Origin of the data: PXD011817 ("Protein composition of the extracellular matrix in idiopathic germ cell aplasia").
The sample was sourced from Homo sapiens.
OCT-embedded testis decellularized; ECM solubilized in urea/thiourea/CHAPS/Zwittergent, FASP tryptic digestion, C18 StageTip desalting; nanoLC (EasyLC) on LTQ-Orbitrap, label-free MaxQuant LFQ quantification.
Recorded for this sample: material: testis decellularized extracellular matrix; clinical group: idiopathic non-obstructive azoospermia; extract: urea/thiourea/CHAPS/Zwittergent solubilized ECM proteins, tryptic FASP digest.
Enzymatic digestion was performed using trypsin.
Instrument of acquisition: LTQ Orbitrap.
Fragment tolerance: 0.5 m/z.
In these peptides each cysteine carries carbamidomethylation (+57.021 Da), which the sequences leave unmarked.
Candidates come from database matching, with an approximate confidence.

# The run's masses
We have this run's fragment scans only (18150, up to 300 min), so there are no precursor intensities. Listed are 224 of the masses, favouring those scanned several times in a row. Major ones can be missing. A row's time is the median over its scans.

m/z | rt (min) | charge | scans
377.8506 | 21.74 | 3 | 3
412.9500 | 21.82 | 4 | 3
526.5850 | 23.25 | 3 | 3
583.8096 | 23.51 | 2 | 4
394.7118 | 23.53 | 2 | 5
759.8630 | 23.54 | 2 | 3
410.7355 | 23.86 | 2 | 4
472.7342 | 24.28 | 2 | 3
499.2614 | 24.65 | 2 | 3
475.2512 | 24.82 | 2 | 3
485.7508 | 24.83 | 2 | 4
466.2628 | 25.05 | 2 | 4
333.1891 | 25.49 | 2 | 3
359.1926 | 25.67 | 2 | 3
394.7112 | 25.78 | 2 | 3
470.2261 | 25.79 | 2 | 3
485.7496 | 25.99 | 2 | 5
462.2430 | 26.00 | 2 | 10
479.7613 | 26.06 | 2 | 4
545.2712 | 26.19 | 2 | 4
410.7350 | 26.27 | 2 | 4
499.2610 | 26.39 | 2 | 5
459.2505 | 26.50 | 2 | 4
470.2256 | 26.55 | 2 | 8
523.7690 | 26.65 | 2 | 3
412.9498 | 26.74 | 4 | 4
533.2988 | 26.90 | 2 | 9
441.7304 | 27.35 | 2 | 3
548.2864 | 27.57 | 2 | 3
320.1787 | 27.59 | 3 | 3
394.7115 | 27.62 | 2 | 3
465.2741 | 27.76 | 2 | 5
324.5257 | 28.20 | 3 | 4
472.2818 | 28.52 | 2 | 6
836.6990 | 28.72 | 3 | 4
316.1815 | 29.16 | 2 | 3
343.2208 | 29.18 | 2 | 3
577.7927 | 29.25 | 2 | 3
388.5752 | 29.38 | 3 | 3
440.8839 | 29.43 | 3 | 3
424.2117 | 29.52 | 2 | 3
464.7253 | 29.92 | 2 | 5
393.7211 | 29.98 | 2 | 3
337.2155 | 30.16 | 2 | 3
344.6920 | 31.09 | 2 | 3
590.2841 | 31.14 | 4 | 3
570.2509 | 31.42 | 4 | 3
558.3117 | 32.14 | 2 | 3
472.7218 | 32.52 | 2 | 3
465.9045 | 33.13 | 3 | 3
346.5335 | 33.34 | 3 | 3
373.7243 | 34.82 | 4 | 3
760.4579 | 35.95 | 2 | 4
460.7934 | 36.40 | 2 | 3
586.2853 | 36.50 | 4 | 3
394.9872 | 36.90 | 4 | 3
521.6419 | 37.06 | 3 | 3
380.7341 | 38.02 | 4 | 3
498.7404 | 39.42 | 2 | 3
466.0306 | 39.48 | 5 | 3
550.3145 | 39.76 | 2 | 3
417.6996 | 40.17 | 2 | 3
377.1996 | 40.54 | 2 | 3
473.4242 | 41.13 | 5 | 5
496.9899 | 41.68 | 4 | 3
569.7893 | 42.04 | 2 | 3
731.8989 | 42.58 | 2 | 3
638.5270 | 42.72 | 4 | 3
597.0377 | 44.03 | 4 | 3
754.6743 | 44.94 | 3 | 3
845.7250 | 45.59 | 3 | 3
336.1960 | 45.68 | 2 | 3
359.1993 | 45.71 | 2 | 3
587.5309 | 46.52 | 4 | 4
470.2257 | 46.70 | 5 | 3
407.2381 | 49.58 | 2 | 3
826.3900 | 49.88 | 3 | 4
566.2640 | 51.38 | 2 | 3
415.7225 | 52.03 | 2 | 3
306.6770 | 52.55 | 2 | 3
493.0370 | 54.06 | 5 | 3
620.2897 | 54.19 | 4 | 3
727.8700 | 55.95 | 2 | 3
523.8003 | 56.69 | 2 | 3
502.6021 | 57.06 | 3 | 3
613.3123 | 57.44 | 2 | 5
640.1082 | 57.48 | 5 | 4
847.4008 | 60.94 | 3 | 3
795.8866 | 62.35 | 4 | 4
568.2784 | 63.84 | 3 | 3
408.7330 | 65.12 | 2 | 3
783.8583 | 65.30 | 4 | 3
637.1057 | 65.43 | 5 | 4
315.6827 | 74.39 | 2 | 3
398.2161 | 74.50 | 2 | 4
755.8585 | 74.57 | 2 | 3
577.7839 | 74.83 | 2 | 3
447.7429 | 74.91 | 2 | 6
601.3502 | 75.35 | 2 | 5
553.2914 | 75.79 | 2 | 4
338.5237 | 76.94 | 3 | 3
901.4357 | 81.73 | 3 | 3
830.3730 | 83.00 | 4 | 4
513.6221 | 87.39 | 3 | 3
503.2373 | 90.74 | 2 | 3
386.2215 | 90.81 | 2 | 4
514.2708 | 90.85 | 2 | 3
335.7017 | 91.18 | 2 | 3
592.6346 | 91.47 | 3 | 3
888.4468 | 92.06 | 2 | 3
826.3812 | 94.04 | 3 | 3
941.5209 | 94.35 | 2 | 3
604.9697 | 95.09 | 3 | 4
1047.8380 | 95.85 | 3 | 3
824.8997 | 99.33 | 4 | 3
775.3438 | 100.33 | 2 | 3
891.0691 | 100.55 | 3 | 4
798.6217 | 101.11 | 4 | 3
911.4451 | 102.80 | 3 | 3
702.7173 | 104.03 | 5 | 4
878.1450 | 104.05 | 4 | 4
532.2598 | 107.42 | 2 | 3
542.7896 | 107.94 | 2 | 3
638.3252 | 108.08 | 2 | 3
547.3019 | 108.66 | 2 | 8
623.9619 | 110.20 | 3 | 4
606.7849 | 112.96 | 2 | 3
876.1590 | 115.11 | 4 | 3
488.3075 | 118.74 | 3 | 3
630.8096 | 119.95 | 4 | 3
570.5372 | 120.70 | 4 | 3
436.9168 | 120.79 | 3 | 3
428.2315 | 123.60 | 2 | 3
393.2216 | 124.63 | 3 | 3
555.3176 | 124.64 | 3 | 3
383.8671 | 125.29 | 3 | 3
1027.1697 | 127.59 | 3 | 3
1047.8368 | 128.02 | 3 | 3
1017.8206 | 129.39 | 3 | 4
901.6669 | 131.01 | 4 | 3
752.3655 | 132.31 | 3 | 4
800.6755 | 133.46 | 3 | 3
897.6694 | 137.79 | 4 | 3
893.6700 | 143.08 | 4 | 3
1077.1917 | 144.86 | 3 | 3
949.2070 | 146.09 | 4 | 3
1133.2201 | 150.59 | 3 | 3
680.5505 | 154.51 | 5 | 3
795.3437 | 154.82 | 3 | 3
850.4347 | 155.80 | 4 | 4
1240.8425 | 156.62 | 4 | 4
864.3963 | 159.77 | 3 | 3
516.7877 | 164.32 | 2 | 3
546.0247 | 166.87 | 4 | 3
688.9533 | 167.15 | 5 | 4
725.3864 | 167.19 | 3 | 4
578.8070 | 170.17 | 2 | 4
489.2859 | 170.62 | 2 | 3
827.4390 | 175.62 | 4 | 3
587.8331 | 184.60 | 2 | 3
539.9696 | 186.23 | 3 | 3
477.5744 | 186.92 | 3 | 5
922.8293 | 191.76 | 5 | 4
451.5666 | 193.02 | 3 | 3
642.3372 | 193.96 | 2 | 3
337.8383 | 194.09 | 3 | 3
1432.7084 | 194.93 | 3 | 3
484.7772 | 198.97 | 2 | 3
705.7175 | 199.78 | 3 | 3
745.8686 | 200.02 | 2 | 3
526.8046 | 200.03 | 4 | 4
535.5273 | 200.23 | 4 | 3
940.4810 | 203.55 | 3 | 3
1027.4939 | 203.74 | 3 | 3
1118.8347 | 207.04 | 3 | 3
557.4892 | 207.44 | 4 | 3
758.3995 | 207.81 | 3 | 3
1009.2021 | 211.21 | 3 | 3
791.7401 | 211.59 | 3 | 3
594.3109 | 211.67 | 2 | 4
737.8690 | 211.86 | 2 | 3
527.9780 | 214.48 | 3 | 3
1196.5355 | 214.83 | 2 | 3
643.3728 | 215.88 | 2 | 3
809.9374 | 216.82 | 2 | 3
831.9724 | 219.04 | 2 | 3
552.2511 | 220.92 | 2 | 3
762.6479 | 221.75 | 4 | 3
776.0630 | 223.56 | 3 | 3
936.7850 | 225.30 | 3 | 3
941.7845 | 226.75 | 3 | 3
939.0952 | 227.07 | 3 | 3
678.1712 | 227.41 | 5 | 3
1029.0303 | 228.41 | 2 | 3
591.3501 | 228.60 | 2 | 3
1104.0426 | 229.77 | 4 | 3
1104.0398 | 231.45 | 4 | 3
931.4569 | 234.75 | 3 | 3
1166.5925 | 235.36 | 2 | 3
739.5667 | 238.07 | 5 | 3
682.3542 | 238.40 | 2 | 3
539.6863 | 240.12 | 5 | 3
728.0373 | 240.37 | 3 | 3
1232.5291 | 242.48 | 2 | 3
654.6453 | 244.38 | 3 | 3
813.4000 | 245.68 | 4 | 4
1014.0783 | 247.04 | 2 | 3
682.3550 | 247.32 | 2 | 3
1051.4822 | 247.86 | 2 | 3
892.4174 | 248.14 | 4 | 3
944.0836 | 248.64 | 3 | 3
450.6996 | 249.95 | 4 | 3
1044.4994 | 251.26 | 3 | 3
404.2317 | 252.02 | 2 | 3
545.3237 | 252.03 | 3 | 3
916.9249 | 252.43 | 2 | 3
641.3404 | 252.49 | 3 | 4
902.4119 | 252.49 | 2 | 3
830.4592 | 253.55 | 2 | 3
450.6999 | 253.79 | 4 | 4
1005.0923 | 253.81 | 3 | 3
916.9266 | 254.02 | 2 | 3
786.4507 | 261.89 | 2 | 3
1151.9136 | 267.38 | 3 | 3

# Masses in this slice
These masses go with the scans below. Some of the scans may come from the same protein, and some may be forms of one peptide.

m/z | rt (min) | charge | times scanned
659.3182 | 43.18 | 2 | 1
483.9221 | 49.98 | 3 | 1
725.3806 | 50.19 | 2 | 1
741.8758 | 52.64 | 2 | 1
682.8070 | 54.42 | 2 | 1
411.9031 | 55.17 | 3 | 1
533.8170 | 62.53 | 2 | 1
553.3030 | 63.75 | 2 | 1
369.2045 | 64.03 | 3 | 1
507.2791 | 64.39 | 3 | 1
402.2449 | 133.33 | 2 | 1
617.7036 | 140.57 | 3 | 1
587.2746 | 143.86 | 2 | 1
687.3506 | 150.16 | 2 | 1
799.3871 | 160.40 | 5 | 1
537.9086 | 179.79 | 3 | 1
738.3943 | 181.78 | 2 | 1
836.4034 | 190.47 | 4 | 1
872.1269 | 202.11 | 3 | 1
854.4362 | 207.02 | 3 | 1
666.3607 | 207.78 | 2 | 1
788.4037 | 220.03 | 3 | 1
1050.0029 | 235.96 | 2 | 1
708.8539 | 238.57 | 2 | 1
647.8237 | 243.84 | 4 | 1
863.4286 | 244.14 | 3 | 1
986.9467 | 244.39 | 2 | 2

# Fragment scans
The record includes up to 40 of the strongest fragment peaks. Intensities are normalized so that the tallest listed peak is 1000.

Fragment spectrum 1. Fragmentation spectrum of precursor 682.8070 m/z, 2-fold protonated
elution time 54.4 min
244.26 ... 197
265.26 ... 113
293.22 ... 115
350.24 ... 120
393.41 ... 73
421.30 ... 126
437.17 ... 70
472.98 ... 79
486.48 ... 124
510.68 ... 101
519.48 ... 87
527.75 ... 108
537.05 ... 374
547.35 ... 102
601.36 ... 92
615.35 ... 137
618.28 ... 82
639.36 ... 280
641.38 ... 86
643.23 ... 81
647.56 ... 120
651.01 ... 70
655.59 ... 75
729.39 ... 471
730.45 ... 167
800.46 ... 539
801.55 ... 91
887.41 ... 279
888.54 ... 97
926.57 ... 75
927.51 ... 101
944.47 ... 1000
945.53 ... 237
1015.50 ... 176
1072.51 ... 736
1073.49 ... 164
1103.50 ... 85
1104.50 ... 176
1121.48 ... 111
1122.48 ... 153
Leading candidate: YEGAGSANENQPK, 0.90
From: Acrosomal protein KIAA1210 (KIAA1210, Q9ULL0)
Peak identities: 244.26 [y2] | 265.26 [a2] | 293.22 [b2] | 350.24 [b3] | 393.41 [a4] | 421.30 [b4] | 472.98 [y9^2] | 527.75 [y11-18^2] | 537.05 [y11^2] | 547.35 [b6-18] | 601.36 [y12^2] | 615.35 [y5] | 618.28 [b7-18] | 729.39 [y6] | 730.45 [y6 13C] | 800.46 [y7] | 801.55 [y7 13C] | 887.41 [y8] | 888.54 [y8 13C] | 926.57 [y9-18] | 927.51 [y9-17] | 944.47 [y9] | 945.53 [y9 13C] | 1015.50 [y10] | 1072.51 [y11] | 1073.49 [y11 13C] | 1103.50 [b11-18] | 1104.50 [b11-17] | 1121.48 [b11]

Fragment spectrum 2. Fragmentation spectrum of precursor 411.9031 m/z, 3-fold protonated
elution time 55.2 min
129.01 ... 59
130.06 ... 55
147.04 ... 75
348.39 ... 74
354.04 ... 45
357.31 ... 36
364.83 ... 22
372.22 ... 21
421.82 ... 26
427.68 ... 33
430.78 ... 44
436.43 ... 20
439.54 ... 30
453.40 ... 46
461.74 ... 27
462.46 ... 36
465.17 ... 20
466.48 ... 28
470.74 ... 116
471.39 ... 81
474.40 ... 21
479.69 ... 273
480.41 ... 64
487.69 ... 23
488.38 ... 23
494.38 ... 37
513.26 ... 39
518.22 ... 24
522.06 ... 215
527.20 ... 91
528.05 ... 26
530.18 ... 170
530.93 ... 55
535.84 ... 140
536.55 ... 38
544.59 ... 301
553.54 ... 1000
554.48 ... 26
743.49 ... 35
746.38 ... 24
Leading candidate: KFSQGSKNPIK, 0.99
From: Acrosomal protein KIAA1210 (KIAA1210, Q9ULL0)
Peak identities: 147.04 [y1] | 357.31 [y3] | 372.22 [y7^2] | 470.74 [y9-18^2] | 471.39 [y4] | 479.69 [y9^2] | 530.18 [b5-18] | 544.59 [b10^2] | 553.54 [y10^2] | 743.49 [y7]

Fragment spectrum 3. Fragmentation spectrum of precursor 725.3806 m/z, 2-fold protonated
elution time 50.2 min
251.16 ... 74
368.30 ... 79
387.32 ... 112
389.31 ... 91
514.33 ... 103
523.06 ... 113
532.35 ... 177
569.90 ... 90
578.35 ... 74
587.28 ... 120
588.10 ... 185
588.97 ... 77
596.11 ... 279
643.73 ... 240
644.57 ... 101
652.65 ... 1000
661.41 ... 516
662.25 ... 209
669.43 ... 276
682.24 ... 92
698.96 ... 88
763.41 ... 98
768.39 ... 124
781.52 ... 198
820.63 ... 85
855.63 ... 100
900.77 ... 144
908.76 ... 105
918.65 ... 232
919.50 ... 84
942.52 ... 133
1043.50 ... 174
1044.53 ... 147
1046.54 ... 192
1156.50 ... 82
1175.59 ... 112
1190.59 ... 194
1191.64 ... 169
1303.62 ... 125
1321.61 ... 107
Leading candidate: KMFTSSVHKQEK, 0.99
From: Acrosomal protein KIAA1210 (KIAA1210, Q9ULL0)
Peak identities: 389.31 [b3-18] | 514.33 [y4-18] | 532.35 [y4] | 578.35 [b5-17] | 652.65 [b11^2 or y11-18^2] | 661.41 [y11^2] | 669.43 [y5] | 682.24 [b6] | 763.41 [b7-18] | 768.39 [y6] | 781.52 [b7] | 942.52 [y8] | 1043.50 [y9] | 1046.54 [b9] | 1156.50 [b10-18] | 1190.59 [y10] | 1191.64 [y10 13C] | 1303.62 [b11] | 1321.61 [y11]

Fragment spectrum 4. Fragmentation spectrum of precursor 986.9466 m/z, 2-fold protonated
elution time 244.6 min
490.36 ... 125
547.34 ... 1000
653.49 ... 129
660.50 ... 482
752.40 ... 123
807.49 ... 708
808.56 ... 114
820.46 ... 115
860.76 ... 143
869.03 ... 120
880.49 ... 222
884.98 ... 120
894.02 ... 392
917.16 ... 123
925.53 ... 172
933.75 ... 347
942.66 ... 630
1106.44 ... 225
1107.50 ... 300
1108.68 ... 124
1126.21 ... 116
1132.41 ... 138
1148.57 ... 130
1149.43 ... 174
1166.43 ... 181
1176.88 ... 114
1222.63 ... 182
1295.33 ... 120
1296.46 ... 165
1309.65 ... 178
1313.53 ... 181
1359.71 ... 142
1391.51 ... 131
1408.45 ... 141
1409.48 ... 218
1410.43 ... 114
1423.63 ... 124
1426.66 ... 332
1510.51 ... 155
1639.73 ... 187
Leading candidate: SVFESNSDNWFLGRDEA, 0.99
From: Acrosomal protein KIAA1210 (KIAA1210, Q9ULL0)
Peak identities: 490.36 [y4] | 547.34 [y5] | 660.50 [y6] | 807.49 [y7] | 808.56 [y7 13C] | 820.46 [y14^2 or b14^2] | 884.98 [y15-18^2] | 894.02 [y15^2] | 942.66 [b16^2] | 1107.50 [y9] | 1108.68 [y9 13C] | 1148.57 [b10-18] | 1149.43 [b10-17] | 1166.43 [b10] | 1222.63 [y10] | 1296.46 [b11-17] | 1309.65 [y11] | 1313.53 [b11] | 1409.48 [b12-17] | 1410.43 [b12-17 13C] | 1423.63 [y12] | 1426.66 [b12] | 1510.51 [y13] | 1639.73 [y14 or b14]

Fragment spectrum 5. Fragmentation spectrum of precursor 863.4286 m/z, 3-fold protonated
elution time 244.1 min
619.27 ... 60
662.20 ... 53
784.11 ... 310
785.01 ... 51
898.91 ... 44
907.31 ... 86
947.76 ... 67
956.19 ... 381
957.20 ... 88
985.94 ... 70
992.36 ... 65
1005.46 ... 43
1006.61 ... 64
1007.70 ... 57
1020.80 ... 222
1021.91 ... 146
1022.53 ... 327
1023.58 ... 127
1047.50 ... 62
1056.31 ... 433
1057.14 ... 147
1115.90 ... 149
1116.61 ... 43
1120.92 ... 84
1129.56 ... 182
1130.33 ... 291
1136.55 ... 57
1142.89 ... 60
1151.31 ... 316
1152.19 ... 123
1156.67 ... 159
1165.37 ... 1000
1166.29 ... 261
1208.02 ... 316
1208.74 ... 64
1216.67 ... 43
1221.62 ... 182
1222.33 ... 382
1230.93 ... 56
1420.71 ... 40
Leading candidate: RSVFESNSDNWFLGRDEAFAIK, 0.99
From: Acrosomal protein KIAA1210 (KIAA1210, Q9ULL0)
Peak identities: 619.27 [b5] | 784.11 [y13^2] | 907.31 [b8] | 956.19 [b16^2] | 1005.46 [b9-17] | 1006.61 [y9] | 1020.80 [b17^2] | 1022.53 [b9] | 1023.58 [b9 13C] | 1056.31 [b18^2] | 1120.92 [b19-18^2 or b19-17^2] | 1129.56 [b19^2] | 1136.55 [b10] | 1165.37 [b20^2] | 1216.67 [y21^2] | 1221.62 [b21^2]

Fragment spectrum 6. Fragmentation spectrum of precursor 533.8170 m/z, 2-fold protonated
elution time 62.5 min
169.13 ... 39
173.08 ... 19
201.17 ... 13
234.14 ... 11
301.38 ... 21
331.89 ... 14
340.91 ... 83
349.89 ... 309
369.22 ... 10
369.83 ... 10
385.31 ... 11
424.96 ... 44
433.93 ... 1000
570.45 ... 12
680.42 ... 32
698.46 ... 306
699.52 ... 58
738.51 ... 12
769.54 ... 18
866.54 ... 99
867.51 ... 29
Leading candidate: SIPAPATKPGK, 0.90
From: Acrosomal protein KIAA1210 (KIAA1210, Q9ULL0)
Peak identities: 201.17 [b2] | 340.91 [y7-18^2] | 349.89 [y7^2] | 369.22 [b4] | 424.96 [y9-18^2] | 433.93 [y9^2] | 680.42 [y7-18] | 698.46 [y7] | 699.52 [y7 13C] | 866.54 [y9] | 867.51 [y9 13C]

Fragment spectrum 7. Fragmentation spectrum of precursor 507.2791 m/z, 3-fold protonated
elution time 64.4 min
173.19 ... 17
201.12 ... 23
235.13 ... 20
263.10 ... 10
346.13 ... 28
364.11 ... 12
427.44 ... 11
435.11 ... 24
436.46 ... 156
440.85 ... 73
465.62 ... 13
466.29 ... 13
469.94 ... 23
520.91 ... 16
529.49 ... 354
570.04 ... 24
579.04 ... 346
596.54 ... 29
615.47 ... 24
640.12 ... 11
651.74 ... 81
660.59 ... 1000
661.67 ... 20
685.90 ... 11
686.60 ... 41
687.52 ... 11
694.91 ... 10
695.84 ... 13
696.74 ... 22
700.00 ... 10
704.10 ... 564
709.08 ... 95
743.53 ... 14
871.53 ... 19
Leading candidate: ISYVADKQQSRPK, 0.99
From: Acrosomal protein KIAA1210 (KIAA1210, Q9ULL0)
Peak identities: 201.12 [b2] | 346.13 [b3-18] | 436.46 [y7^2] | 440.85 [y11^3] | 469.94 [y12^3] | 529.49 [y9^2] | 570.04 [y10-18^2] | 579.04 [y10^2] | 615.47 [y5] | 651.74 [y11-18^2 or y11-17^2] | 660.59 [y11^2] | 704.10 [y12^2]

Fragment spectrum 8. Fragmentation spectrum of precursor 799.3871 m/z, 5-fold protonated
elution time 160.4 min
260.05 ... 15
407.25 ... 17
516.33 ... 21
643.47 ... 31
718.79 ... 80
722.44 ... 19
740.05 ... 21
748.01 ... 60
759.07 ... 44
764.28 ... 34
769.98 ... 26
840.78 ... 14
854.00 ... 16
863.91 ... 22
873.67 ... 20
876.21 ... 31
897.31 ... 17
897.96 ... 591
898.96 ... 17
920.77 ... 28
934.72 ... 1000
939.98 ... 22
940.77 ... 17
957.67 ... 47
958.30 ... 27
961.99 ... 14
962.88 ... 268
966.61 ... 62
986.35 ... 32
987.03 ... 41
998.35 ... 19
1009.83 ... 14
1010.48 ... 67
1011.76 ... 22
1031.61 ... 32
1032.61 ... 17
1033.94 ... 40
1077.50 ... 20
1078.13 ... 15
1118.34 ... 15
Leading candidate: none found

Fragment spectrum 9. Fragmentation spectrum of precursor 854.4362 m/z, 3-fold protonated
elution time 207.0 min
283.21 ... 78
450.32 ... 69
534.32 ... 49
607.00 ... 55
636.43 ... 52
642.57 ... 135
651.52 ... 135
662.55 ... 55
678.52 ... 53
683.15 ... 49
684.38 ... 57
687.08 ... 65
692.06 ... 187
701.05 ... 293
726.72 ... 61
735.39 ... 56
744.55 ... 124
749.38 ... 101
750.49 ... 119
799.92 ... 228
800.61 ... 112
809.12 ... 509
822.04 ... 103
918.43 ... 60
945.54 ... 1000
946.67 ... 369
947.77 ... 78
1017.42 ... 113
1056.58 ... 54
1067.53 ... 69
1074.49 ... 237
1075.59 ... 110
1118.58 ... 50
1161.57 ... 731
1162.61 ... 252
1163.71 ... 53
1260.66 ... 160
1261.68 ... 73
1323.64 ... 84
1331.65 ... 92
Leading candidate: TPGKPAGQQSDYAVSEPVWITMAK, 0.90
From: Acrosomal protein KIAA1210 (KIAA1210, Q9ULL0)
Peak identities: 450.32 [y4] | 607.00 [b12-18^2] | 642.57 [b13-18^2] | 651.52 [b13^2] | 692.06 [b14-18^2] | 701.05 [b14^2] | 735.39 [b15-18^2] | 744.55 [b15^2] | 749.38 [y6] | 799.92 [b16-18^2] | 809.12 [b16^2] | 945.54 [y8] | 946.67 [y8 13C] | 1067.53 [b11] | 1074.49 [y9] | 1075.59 [y9 13C] | 1161.57 [y10] | 1162.61 [y10 13C] | 1260.66 [y11] | 1261.68 [y11 13C] | 1331.65 [y12]

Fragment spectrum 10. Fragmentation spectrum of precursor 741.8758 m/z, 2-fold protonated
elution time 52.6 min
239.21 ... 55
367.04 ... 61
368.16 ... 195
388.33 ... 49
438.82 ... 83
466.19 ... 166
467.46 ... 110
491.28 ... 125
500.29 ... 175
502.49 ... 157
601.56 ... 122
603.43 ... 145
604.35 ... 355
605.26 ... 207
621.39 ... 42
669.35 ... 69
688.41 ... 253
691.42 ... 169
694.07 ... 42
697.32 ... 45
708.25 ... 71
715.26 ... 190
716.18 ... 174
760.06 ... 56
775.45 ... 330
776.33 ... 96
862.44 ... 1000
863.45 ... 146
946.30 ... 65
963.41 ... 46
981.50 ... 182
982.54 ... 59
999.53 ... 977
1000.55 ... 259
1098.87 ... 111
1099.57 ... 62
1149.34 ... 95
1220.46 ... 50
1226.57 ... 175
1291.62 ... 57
Leading candidate: QQQVHSSSVNAAAR, 0.99
From: Acrosomal protein KIAA1210 (KIAA1210, Q9ULL0)
Peak identities: 239.21 [b2-18] | 368.16 [b3-17] | 466.19 [b4-18] | 491.28 [b9^2 or y10-18^2] | 500.29 [y10^2] | 502.49 [y5] | 601.56 [y6] | 603.43 [b5-18] | 604.35 [b5-17] | 621.39 [b5] | 688.41 [y7] | 691.42 [b6-17] | 708.25 [b6] | 775.45 [y8] | 776.33 [y8 13C] | 862.44 [y9] | 863.45 [y9 13C] | 963.41 [b9-18] | 981.50 [b9] | 999.53 [y10] | 1000.55 [y10 13C] | 1220.46 [b12-17] | 1226.57 [y12] | 1291.62 [b13-17]

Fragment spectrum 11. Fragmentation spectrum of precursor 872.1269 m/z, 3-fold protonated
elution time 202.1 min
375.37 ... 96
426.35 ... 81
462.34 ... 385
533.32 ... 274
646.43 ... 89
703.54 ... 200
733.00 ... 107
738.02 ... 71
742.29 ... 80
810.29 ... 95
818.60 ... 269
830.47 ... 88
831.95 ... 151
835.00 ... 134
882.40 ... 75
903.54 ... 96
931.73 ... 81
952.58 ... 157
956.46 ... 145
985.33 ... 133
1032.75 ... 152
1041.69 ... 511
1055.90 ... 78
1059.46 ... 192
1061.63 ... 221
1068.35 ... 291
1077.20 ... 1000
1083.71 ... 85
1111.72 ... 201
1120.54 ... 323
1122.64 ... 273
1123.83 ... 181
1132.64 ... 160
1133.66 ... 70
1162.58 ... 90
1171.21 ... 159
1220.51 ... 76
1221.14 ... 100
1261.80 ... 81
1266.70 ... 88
Leading candidate: LAALQGRLEGLGSSEADQDGLASTVR, 0.99
From: Cytoskeleton-associated protein 4 (CKAP4, Q07065)
Peak identities: 375.37 [y3] | 462.34 [y4] | 533.32 [y5] | 646.43 [y6] | 703.54 [y7] | 733.00 [b15-18^2] | 738.02 [y15-18^2] | 742.29 [b15^2] | 818.60 [y8] | 831.95 [y17^2] | 835.00 [b17^2] | 952.58 [b9] | 956.46 [b19^2] | 985.33 [b20^2] | 1032.75 [b21-18^2] | 1041.69 [b21^2] | 1059.46 [y21^2] | 1061.63 [y10] | 1068.35 [b22-18^2] | 1077.20 [b22^2] | 1111.72 [b23-18^2] | 1120.54 [b23^2] | 1122.64 [b11] | 1132.64 [y11] | 1133.66 [y11 13C] | 1171.21 [b24^2 or y23-18^2] | 1220.51 [b25^2] | 1261.80 [y12] | 1266.70 [b13]

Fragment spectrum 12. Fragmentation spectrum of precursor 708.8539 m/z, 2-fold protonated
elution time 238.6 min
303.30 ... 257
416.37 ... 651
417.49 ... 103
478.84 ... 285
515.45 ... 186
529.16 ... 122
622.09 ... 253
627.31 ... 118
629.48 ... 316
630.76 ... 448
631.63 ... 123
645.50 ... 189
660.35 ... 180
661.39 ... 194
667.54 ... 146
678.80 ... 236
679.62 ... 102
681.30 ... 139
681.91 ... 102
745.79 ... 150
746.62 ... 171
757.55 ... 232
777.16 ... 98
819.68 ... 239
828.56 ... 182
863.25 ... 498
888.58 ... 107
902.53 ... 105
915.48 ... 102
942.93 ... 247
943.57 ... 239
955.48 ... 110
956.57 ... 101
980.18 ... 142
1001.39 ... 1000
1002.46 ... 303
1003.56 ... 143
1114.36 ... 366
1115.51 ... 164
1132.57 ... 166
Leading candidate: [Carbamyl]-LQEDMQNVLQR, 0.90
From: Acyl-CoA-binding domain-containing protein 5 (ACBD5, Q5T8D3)
Peak identities: 303.30 [y2] | 416.37 [y3] | 417.49 [y3 13C] | 515.45 [y4] | 629.48 [y5] | 630.76 [y10^2] | 660.35 [b5] | 757.55 [y6] | 888.58 [y7] | 902.53 [b7] | 1001.39 [b8] | 1002.46 [b8 13C] | 1003.56 [y8] | 1132.57 [y9]

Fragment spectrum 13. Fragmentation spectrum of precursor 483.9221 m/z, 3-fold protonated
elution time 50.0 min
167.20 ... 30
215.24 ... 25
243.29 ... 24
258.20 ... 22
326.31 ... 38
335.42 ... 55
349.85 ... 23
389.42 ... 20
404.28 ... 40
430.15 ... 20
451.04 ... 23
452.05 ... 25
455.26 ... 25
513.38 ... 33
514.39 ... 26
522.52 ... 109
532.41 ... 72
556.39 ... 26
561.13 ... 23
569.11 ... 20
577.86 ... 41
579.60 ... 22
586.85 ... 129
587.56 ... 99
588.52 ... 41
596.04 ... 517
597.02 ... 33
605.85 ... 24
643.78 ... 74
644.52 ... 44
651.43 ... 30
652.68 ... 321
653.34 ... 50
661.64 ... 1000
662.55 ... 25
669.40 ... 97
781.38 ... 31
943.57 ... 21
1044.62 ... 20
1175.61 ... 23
Same neutral mass as scan 3, at another charge and at about the same time. Shared peaks include that scan's b7, y4, y5 and y11^2.
Leading candidate: KMFTSSVHKQEK, 0.99
From: Acrosomal protein KIAA1210 (KIAA1210, Q9ULL0)
Peak identities: 258.20 [y2-18] | 335.42 [y5^2] | 404.28 [y3] | 513.38 [y9-18^2] | 522.52 [y9^2] | 532.41 [y4] | 586.85 [y10-18^2] | 587.56 [y10-17^2 or b10^2] | 596.04 [y10^2] | 651.43 [y5-18] | 652.68 [b11^2] | 661.64 [y11^2] | 669.40 [y5] | 781.38 [b7]

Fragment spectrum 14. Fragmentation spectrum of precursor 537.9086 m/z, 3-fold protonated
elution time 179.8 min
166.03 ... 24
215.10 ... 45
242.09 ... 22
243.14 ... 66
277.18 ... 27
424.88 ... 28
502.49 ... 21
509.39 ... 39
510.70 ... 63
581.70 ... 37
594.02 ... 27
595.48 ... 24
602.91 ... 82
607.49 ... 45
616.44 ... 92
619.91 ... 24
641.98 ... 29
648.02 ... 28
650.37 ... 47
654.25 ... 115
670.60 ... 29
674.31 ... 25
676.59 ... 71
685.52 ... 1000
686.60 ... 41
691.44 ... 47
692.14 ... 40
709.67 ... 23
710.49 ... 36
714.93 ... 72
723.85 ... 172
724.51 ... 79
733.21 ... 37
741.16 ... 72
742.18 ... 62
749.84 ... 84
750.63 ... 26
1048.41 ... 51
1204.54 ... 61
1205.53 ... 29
Leading candidate: unidentified

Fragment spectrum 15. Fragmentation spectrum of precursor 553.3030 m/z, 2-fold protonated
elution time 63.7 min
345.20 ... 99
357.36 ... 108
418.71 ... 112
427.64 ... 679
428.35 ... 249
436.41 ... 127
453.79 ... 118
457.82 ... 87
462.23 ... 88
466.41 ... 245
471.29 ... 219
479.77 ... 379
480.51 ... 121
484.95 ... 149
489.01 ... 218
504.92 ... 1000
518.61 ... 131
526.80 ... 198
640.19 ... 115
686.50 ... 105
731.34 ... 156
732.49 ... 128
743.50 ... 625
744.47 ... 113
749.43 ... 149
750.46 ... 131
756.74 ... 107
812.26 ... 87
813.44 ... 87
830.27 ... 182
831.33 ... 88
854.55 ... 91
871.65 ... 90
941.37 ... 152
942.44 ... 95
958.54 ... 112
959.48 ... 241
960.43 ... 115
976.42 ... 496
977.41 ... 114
Compared with scan 2, this peptide measures about 128.10 Da lighter. Recurring here: scan 2's y3, y4, y7 and y9^2.
Leading candidate: FSQGSKNPIK, 0.90
From: Acrosomal protein KIAA1210 (KIAA1210, Q9ULL0)
Peak identities: 345.20 [b3-18] | 357.36 [y3] | 436.41 [y8^2] | 471.29 [y4] | 479.77 [y9^2] | 686.50 [y6] | 731.34 [b7-18] | 743.50 [y7] | 744.47 [y7 13C] | 749.43 [b7] | 871.65 [y8] | 958.54 [y9] | 959.48 [b9] | 960.43 [b9 13C]

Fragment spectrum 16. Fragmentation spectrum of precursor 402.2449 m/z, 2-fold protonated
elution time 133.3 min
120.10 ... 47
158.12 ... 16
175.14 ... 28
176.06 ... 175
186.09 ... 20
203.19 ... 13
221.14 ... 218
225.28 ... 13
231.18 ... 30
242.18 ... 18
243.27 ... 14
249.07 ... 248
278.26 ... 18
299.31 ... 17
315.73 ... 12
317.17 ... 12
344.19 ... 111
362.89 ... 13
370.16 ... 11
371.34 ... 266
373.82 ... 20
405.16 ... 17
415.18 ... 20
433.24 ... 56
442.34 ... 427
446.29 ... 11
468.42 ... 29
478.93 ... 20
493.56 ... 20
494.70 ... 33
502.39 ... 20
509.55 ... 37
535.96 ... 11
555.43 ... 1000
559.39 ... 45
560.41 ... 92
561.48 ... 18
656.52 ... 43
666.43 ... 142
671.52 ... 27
Leading candidate: FTIAPVR, 0.99
From: Acrosomal protein KIAA1210 (KIAA1210, Q9ULL0)
Peak identities: 175.14 [y1] | 221.14 [a2] | 231.18 [b2-18] | 249.07 [b2] | 344.19 [b3-18] | 371.34 [y3] | 433.24 [b4] | 442.34 [y4] | 555.43 [y5] | 656.52 [y6]

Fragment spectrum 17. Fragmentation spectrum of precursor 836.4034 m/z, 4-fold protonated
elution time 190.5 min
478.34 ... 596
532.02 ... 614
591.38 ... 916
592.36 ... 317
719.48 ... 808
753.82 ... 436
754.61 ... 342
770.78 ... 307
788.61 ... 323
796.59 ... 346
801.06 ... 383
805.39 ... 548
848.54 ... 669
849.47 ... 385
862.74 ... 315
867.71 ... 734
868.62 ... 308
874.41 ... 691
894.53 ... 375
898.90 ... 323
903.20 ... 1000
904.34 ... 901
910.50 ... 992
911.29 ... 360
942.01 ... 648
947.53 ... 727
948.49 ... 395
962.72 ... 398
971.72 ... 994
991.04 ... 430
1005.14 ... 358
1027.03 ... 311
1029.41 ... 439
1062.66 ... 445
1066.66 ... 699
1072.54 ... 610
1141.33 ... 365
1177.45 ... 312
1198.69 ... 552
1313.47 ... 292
Leading candidate: KEDLESGDGNNNQHANLSNQDDVEKLFGVR, 0.99
From: Acrosomal protein KIAA1210 (KIAA1210, Q9ULL0)
Peak identities: 478.34 [y4] | 591.38 [y5] | 592.36 [y5 13C] | 719.48 [y6] | 805.39 [b15^2] | 848.54 [y7] | 849.47 [y7 13C] | 867.71 [y15^2] | 874.41 [b8] | 903.20 [y16^2] | 947.53 [y8] | 948.49 [y8 13C] | 962.72 [b18^2] | 971.72 [y17^2] | 991.04 [y27^3] | 1005.14 [b27^3] | 1029.41 [y28^3] | 1062.66 [y9] | 1141.33 [b21^2] | 1198.69 [b22^2]

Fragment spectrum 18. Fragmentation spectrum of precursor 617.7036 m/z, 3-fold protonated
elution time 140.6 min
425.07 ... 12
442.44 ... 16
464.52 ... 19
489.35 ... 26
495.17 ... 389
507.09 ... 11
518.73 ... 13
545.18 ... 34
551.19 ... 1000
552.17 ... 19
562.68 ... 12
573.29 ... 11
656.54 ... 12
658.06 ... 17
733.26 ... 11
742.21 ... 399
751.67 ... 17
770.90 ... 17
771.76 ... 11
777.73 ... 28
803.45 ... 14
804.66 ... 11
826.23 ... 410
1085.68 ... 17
Leading candidate: SIPAPATKPGKFTIAPVR, 0.99
From: Acrosomal protein KIAA1210 (KIAA1210, Q9ULL0)
Peak identities: 495.17 [y9^2 or y14^3] | 545.18 [y16-18^3] | 551.19 [y16^3] | 742.21 [y14^2] | 777.73 [y15^2] | 826.23 [y16^2]

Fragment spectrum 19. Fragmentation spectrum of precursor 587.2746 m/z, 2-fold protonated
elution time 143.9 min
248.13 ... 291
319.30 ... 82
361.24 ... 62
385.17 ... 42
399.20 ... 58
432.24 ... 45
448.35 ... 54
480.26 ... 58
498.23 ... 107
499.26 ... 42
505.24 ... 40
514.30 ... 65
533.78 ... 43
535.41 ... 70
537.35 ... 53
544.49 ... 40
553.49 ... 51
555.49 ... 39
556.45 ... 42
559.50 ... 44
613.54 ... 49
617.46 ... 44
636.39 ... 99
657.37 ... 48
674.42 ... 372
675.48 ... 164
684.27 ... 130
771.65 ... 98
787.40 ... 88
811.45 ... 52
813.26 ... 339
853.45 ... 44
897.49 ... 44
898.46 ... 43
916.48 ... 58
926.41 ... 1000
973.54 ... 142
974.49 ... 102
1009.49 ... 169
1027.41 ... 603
Leading candidate: AWSHMAEITQ, 0.99
From: Acrosomal protein KIAA1210 (KIAA1210, Q9ULL0)
Peak identities: 248.13 [y2] | 361.24 [y3] | 684.27 [b6] | 811.45 [y7-18] | 813.26 [b7] | 916.48 [y8] | 926.41 [b8] | 1009.49 [b9-18] | 1027.41 [b9]

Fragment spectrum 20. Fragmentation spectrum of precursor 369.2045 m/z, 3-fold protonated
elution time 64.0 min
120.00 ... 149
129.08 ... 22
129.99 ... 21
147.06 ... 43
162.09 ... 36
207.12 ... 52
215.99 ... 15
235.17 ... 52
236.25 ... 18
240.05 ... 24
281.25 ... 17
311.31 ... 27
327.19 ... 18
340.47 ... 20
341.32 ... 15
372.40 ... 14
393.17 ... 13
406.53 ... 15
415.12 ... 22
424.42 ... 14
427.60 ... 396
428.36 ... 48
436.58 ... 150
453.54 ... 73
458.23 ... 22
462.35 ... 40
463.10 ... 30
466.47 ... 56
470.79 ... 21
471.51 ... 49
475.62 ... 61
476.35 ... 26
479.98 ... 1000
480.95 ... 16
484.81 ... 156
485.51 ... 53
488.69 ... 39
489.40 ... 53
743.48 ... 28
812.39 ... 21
Same neutral mass as scan 15, in a different charge state and at about the same time. Shared peaks include that scan's y7, y8^2 and y9^2.
Leading candidate: FSQGSKNPIK, 0.90
From: Acrosomal protein KIAA1210 (KIAA1210, Q9ULL0)
Peak identities: 120.00 [imm. F] | 129.08 [y1-18] | 147.06 [y1] | 207.12 [a2] | 235.17 [b2] | 427.60 [y8-18^2] | 436.58 [y8^2] | 479.98 [y9^2] | 743.48 [y7]

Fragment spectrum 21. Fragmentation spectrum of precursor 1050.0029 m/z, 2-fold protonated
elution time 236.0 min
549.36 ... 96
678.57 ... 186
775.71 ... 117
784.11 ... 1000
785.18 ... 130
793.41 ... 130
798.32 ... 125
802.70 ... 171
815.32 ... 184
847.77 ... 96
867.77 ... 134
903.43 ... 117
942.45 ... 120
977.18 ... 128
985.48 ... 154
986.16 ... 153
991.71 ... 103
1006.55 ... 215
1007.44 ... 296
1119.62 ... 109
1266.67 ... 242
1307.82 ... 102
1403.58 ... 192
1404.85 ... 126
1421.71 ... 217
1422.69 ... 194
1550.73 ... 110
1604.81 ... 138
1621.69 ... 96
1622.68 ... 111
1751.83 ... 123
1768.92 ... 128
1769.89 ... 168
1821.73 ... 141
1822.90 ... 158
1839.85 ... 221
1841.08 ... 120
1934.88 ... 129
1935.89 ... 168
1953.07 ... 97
Leading candidate: ESNSDNWFLGRDEAFAIK, 0.99
From: Acrosomal protein KIAA1210 (KIAA1210, Q9ULL0)
Peak identities: 549.36 [y5] | 678.57 [y6] | 784.11 [y13^2] | 793.41 [y7] | 815.32 [b7-18] | 985.48 [y17^2] | 1006.55 [y9] | 1119.62 [y10] | 1266.67 [y11] | 1403.58 [b12-18] | 1421.71 [b12] | 1422.69 [b12 13C] | 1550.73 [b13] | 1604.81 [b14-17] | 1621.69 [b14] | 1622.68 [b14 13C] | 1751.83 [b15-17 or y15-17] | 1768.92 [y15] | 1769.89 [y15 13C] | 1839.85 [b16] | 1934.88 [b17-18] | 1935.89 [b17-17] | 1953.07 [b17]

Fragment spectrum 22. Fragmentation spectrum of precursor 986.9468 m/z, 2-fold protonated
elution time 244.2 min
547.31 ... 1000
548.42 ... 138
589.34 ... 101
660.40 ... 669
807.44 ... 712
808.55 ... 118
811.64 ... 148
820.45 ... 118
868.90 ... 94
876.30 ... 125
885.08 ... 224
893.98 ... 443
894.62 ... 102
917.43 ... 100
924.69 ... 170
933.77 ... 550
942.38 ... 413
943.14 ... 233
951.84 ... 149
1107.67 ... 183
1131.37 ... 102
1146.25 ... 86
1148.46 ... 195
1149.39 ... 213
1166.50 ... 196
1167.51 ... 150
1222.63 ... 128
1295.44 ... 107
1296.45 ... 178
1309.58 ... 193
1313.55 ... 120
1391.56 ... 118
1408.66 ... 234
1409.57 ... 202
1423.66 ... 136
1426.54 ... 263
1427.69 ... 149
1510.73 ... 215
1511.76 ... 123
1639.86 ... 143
Same precursor as scan 4 and at about the same time. Recurring here: that scan's y6, y7, y9, y10, y11, y12, y13 and y15^2.
Leading candidate: SVFESNSDNWFLGRDEA, 0.99
From: Acrosomal protein KIAA1210 (KIAA1210, Q9ULL0)
Peak identities: 547.31 [y5] | 548.42 [y5 13C] | 660.40 [y6] | 807.44 [y7] | 808.55 [y7 13C] | 820.45 [y14^2 or b14^2] | 885.08 [y15-18^2] | 893.98 [y15^2] | 942.38 [b16^2] | 1107.67 [y9] | 1148.46 [b10-18] | 1166.50 [b10] | 1167.51 [b10 13C] | 1222.63 [y10] | 1309.58 [y11] | 1313.55 [b11] | 1408.66 [b12-18] | 1409.57 [b12-18 13C] | 1423.66 [y12] | 1510.73 [y13] | 1511.76 [y13 13C] | 1639.86 [b14 or y14]

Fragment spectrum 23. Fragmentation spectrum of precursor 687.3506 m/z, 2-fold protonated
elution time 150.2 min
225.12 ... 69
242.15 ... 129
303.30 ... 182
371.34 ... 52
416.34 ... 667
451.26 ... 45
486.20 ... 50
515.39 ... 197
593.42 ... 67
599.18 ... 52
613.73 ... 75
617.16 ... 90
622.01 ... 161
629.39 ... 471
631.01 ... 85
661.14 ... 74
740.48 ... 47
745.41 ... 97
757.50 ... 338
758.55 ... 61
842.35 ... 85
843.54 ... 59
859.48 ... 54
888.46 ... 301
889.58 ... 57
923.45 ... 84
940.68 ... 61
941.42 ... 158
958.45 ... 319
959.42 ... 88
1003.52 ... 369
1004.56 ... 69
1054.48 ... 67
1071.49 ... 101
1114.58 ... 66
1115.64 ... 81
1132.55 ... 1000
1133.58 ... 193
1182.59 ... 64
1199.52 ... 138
Relative to scan 12, the neutral mass is about 43.01 Da lighter. The peaks in common include scan 12's y3, y4, y5, y6, y7, y8, y9 and y10^2. Shifted by that mass: that scan's b5 to 617.16, b7 to 859.48, b8 to 958.45.
Leading candidate: LQEDMQNVLQR, 0.99
From: Acyl-CoA-binding domain-containing protein 5 (ACBD5, Q5T8D3)
Peak identities: 225.12 [b2-17] | 242.15 [b2] | 303.30 [y2] | 371.34 [b3] | 416.34 [y3] | 486.20 [b4] | 515.39 [y4] | 599.18 [b5-18] | 617.16 [b5] | 622.01 [y10-18^2] | 629.39 [y5] | 631.01 [y10^2] | 740.48 [y6-17] | 745.41 [b6] | 757.50 [y6] | 758.55 [y6 13C] | 842.35 [b7-17] | 843.54 [b7-17 13C] | 859.48 [b7] | 888.46 [y7] | 889.58 [y7 13C] | 941.42 [b8-17] | 958.45 [b8] | 959.42 [b8 13C] | 1003.52 [y8] | 1004.56 [y8 13C] | 1054.48 [b9-17] | 1071.49 [b9] | 1114.58 [y9-18] | 1132.55 [y9] | 1133.58 [y9 13C] | 1182.59 [b10-17] | 1199.52 [b10]

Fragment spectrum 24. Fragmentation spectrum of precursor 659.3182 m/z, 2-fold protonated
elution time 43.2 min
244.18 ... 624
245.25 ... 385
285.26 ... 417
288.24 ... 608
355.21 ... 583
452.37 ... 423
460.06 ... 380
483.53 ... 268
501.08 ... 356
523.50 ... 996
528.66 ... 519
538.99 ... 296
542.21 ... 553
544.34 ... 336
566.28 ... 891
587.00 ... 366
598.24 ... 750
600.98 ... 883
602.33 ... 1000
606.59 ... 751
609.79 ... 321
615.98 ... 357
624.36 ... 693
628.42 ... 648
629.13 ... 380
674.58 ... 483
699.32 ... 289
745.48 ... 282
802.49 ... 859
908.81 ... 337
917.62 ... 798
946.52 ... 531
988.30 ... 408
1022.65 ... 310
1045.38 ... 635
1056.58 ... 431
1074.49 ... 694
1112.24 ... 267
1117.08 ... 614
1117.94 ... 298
Leading candidate: SNAGADAETKEPK, 0.99
From: Acrosomal protein KIAA1210 (KIAA1210, Q9ULL0)
Peak identities: 244.18 [y2] | 523.50 [y10^2] | 602.33 [y5] | 615.98 [y12^2] | 699.32 [b8-17] | 802.49 [y7] | 917.62 [y8] | 1045.38 [y10] | 1074.49 [b11]

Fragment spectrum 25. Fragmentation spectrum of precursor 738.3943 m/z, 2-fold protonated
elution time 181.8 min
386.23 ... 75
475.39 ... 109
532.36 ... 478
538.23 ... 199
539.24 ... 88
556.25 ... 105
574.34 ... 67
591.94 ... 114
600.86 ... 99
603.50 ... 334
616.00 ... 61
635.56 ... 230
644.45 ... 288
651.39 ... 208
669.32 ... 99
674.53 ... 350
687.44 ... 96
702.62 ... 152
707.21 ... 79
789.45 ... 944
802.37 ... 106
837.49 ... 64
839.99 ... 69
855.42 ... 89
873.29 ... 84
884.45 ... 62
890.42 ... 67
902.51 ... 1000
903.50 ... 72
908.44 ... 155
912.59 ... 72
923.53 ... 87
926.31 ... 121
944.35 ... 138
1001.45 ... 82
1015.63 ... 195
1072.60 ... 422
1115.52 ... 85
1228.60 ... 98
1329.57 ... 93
Leading candidate: STSQGLLDAAGNLTK, 0.99
From: Acrosomal protein KIAA1210 (KIAA1210, Q9ULL0)
Peak identities: 386.23 [b4-18] | 475.39 [y4] | 532.36 [y5] | 556.25 [b6-18] | 574.34 [b6] | 591.94 [y12-18^2] | 600.86 [y12^2] | 603.50 [y6] | 635.56 [y13-18^2] | 644.45 [y13^2] | 669.32 [b7-18] | 674.53 [y7] | 687.44 [b7] | 789.45 [y8] | 802.37 [b8] | 855.42 [b9-18] | 873.29 [b9] | 884.45 [y9-18] | 902.51 [y9] | 903.50 [y9 13C] | 944.35 [b10] | 1001.45 [b11] | 1015.63 [y10] | 1072.60 [y11] | 1115.52 [b12] | 1228.60 [b13] | 1329.57 [b14]

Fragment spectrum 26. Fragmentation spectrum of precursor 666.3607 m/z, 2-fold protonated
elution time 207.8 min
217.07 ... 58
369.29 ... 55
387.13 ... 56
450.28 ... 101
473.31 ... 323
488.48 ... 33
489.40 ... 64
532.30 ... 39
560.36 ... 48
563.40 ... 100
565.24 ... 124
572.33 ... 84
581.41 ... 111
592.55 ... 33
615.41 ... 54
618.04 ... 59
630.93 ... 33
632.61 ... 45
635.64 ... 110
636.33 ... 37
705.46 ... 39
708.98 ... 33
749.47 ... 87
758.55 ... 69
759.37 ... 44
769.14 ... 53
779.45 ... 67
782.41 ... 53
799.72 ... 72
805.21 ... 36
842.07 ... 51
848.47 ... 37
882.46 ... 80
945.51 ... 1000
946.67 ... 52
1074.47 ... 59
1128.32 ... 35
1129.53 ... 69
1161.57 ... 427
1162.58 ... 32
Relative to scan 9, the neutral mass is about 1229.58 Da lighter. Recurring here: scan 9's y4, y6, y8, y9 and y10.
Leading candidate: AVSEPVWITMAK, 0.99
From: Acrosomal protein KIAA1210 (KIAA1210, Q9ULL0)
Peak identities: 369.29 [b4-18] | 387.13 [b4] | 450.28 [y4] | 473.31 [y8^2] | 563.40 [y5] | 565.24 [b6-18] | 572.33 [y10-18^2] | 581.41 [y10^2] | 630.93 [y11^2] | 749.47 [y6] | 848.47 [y7] | 882.46 [b8] | 945.51 [y8] | 946.67 [y8 13C] | 1074.47 [y9] | 1161.57 [y10] | 1162.58 [y10 13C]

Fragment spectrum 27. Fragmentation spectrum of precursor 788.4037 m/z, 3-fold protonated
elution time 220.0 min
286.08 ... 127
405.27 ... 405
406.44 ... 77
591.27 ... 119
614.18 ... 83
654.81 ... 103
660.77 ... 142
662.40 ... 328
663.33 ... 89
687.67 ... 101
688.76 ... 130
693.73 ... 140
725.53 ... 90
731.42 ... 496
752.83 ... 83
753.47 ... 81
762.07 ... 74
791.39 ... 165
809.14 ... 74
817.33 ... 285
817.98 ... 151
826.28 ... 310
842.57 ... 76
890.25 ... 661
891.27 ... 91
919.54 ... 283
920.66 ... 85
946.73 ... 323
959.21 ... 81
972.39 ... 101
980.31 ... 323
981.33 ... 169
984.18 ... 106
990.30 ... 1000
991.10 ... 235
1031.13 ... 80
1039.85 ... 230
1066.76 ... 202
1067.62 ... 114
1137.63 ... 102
Leading candidate: [Carbamyl]-ELVSLKQEQQAFKEAADTER, 0.85
From: Cytoskeleton-associated protein 4 (CKAP4, Q07065)
Peak identities: 405.27 [y3] | 406.44 [y3 13C] | 591.27 [y5] | 614.18 [b10^2] | 660.77 [y17^3] | 662.40 [y6] | 663.33 [y6 13C] | 687.67 [b18^3 or y18-18^3] | 693.73 [y18^3] | 731.42 [y19^3] | 762.07 [y13^2] | 791.39 [y7] | 826.28 [y14^2] | 842.57 [b14-18^2] | 890.25 [y15^2] | 919.54 [y8] | 920.66 [y8 13C] | 946.73 [y16^2] | 980.31 [b17^2] | 990.30 [y17^2] | 1039.85 [y18^2] | 1137.63 [y10]

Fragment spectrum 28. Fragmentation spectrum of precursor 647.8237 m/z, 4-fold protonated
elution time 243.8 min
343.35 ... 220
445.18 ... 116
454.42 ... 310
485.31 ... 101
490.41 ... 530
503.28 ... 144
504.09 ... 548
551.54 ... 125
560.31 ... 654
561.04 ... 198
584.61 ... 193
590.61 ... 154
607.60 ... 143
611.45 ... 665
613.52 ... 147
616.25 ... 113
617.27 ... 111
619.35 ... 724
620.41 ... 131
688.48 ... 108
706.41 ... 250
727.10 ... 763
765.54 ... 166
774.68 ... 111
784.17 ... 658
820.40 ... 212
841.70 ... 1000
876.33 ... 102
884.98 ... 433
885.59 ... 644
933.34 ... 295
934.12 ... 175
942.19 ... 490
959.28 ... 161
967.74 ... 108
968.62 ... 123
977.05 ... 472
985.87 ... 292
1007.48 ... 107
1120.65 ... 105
Leading candidate: RSVFESNSDNWFLGRDEAFAIK, 0.90
From: Acrosomal protein KIAA1210 (KIAA1210, Q9ULL0)
Peak identities: 343.35 [b3] | 454.42 [b8^2] | 485.31 [y12^3] | 490.41 [b4] | 504.09 [y9^2] | 590.61 [y15^3] | 619.35 [b5] | 620.41 [b5 13C] | 688.48 [b6-18] | 706.41 [b6] | 727.10 [y12^2] | 784.17 [y13^2] | 820.40 [b7 or b14^2] | 841.70 [y14^2] | 884.98 [y15^2] | 942.19 [y16^2] | 985.87 [y17^2] | 1120.65 [b19-18^2]

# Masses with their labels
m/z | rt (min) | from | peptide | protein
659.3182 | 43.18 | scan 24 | SNAGADAETKEPK | KIAA1210
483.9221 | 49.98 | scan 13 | KMFTSSVHKQEK | KIAA1210
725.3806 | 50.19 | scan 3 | KMFTSSVHKQEK | KIAA1210
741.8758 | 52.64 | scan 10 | QQQVHSSSVNAAAR | KIAA1210
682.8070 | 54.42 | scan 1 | YEGAGSANENQPK | KIAA1210
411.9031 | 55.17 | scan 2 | KFSQGSKNPIK | KIAA1210
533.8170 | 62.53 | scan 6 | SIPAPATKPGK | KIAA1210
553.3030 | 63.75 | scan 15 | FSQGSKNPIK | KIAA1210
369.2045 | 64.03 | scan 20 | FSQGSKNPIK | KIAA1210
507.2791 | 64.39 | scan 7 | ISYVADKQQSRPK | KIAA1210
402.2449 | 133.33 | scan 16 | FTIAPVR | KIAA1210
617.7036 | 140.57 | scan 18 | SIPAPATKPGKFTIAPVR | KIAA1210
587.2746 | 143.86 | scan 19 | AWSHMAEITQ | KIAA1210
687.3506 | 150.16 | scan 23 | LQEDMQNVLQR | ACBD5
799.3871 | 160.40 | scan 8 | no label | -
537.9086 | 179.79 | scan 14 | no label | -
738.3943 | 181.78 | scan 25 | STSQGLLDAAGNLTK | KIAA1210
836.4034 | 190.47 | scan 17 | KEDLESGDGNNNQHANLSNQDDVEKLFGVR | KIAA1210
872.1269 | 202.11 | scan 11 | LAALQGRLEGLGSSEADQDGLASTVR | CKAP4
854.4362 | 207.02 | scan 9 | TPGKPAGQQSDYAVSEPVWITMAK | KIAA1210
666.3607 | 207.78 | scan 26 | AVSEPVWITMAK | KIAA1210
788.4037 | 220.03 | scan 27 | [Carbamyl]-ELVSLKQEQQAFKEAADTER | CKAP4
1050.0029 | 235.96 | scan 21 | ESNSDNWFLGRDEAFAIK | KIAA1210
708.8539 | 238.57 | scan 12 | [Carbamyl]-LQEDMQNVLQR | ACBD5
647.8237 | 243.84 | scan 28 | RSVFESNSDNWFLGRDEAFAIK | KIAA1210
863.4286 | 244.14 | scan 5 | RSVFESNSDNWFLGRDEAFAIK | KIAA1210
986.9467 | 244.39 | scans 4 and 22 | SVFESNSDNWFLGRDEA | KIAA1210

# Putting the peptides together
- Scans 1, 2, 3, 4, 5, 6, 7, 9, 10, 13, 15, 16, 17, 18, 19, 20, 21, 22, 24, 25, 26 and 28: 18 peptides of Acrosomal protein KIAA1210 (KIAA1210, Q9ULL0). These scans cover residues 1372-1407, 1410-1438, 1450-1479, 1520-1547, 1560-1583, 1602-1639 and 1700-1709 of its 1709 residues.
- Scans 11 and 27: 2 peptides of Cytoskeleton-associated protein 4 (CKAP4, Q07065). These scans cover residues 327-346 and 448-473 of its 602 residues.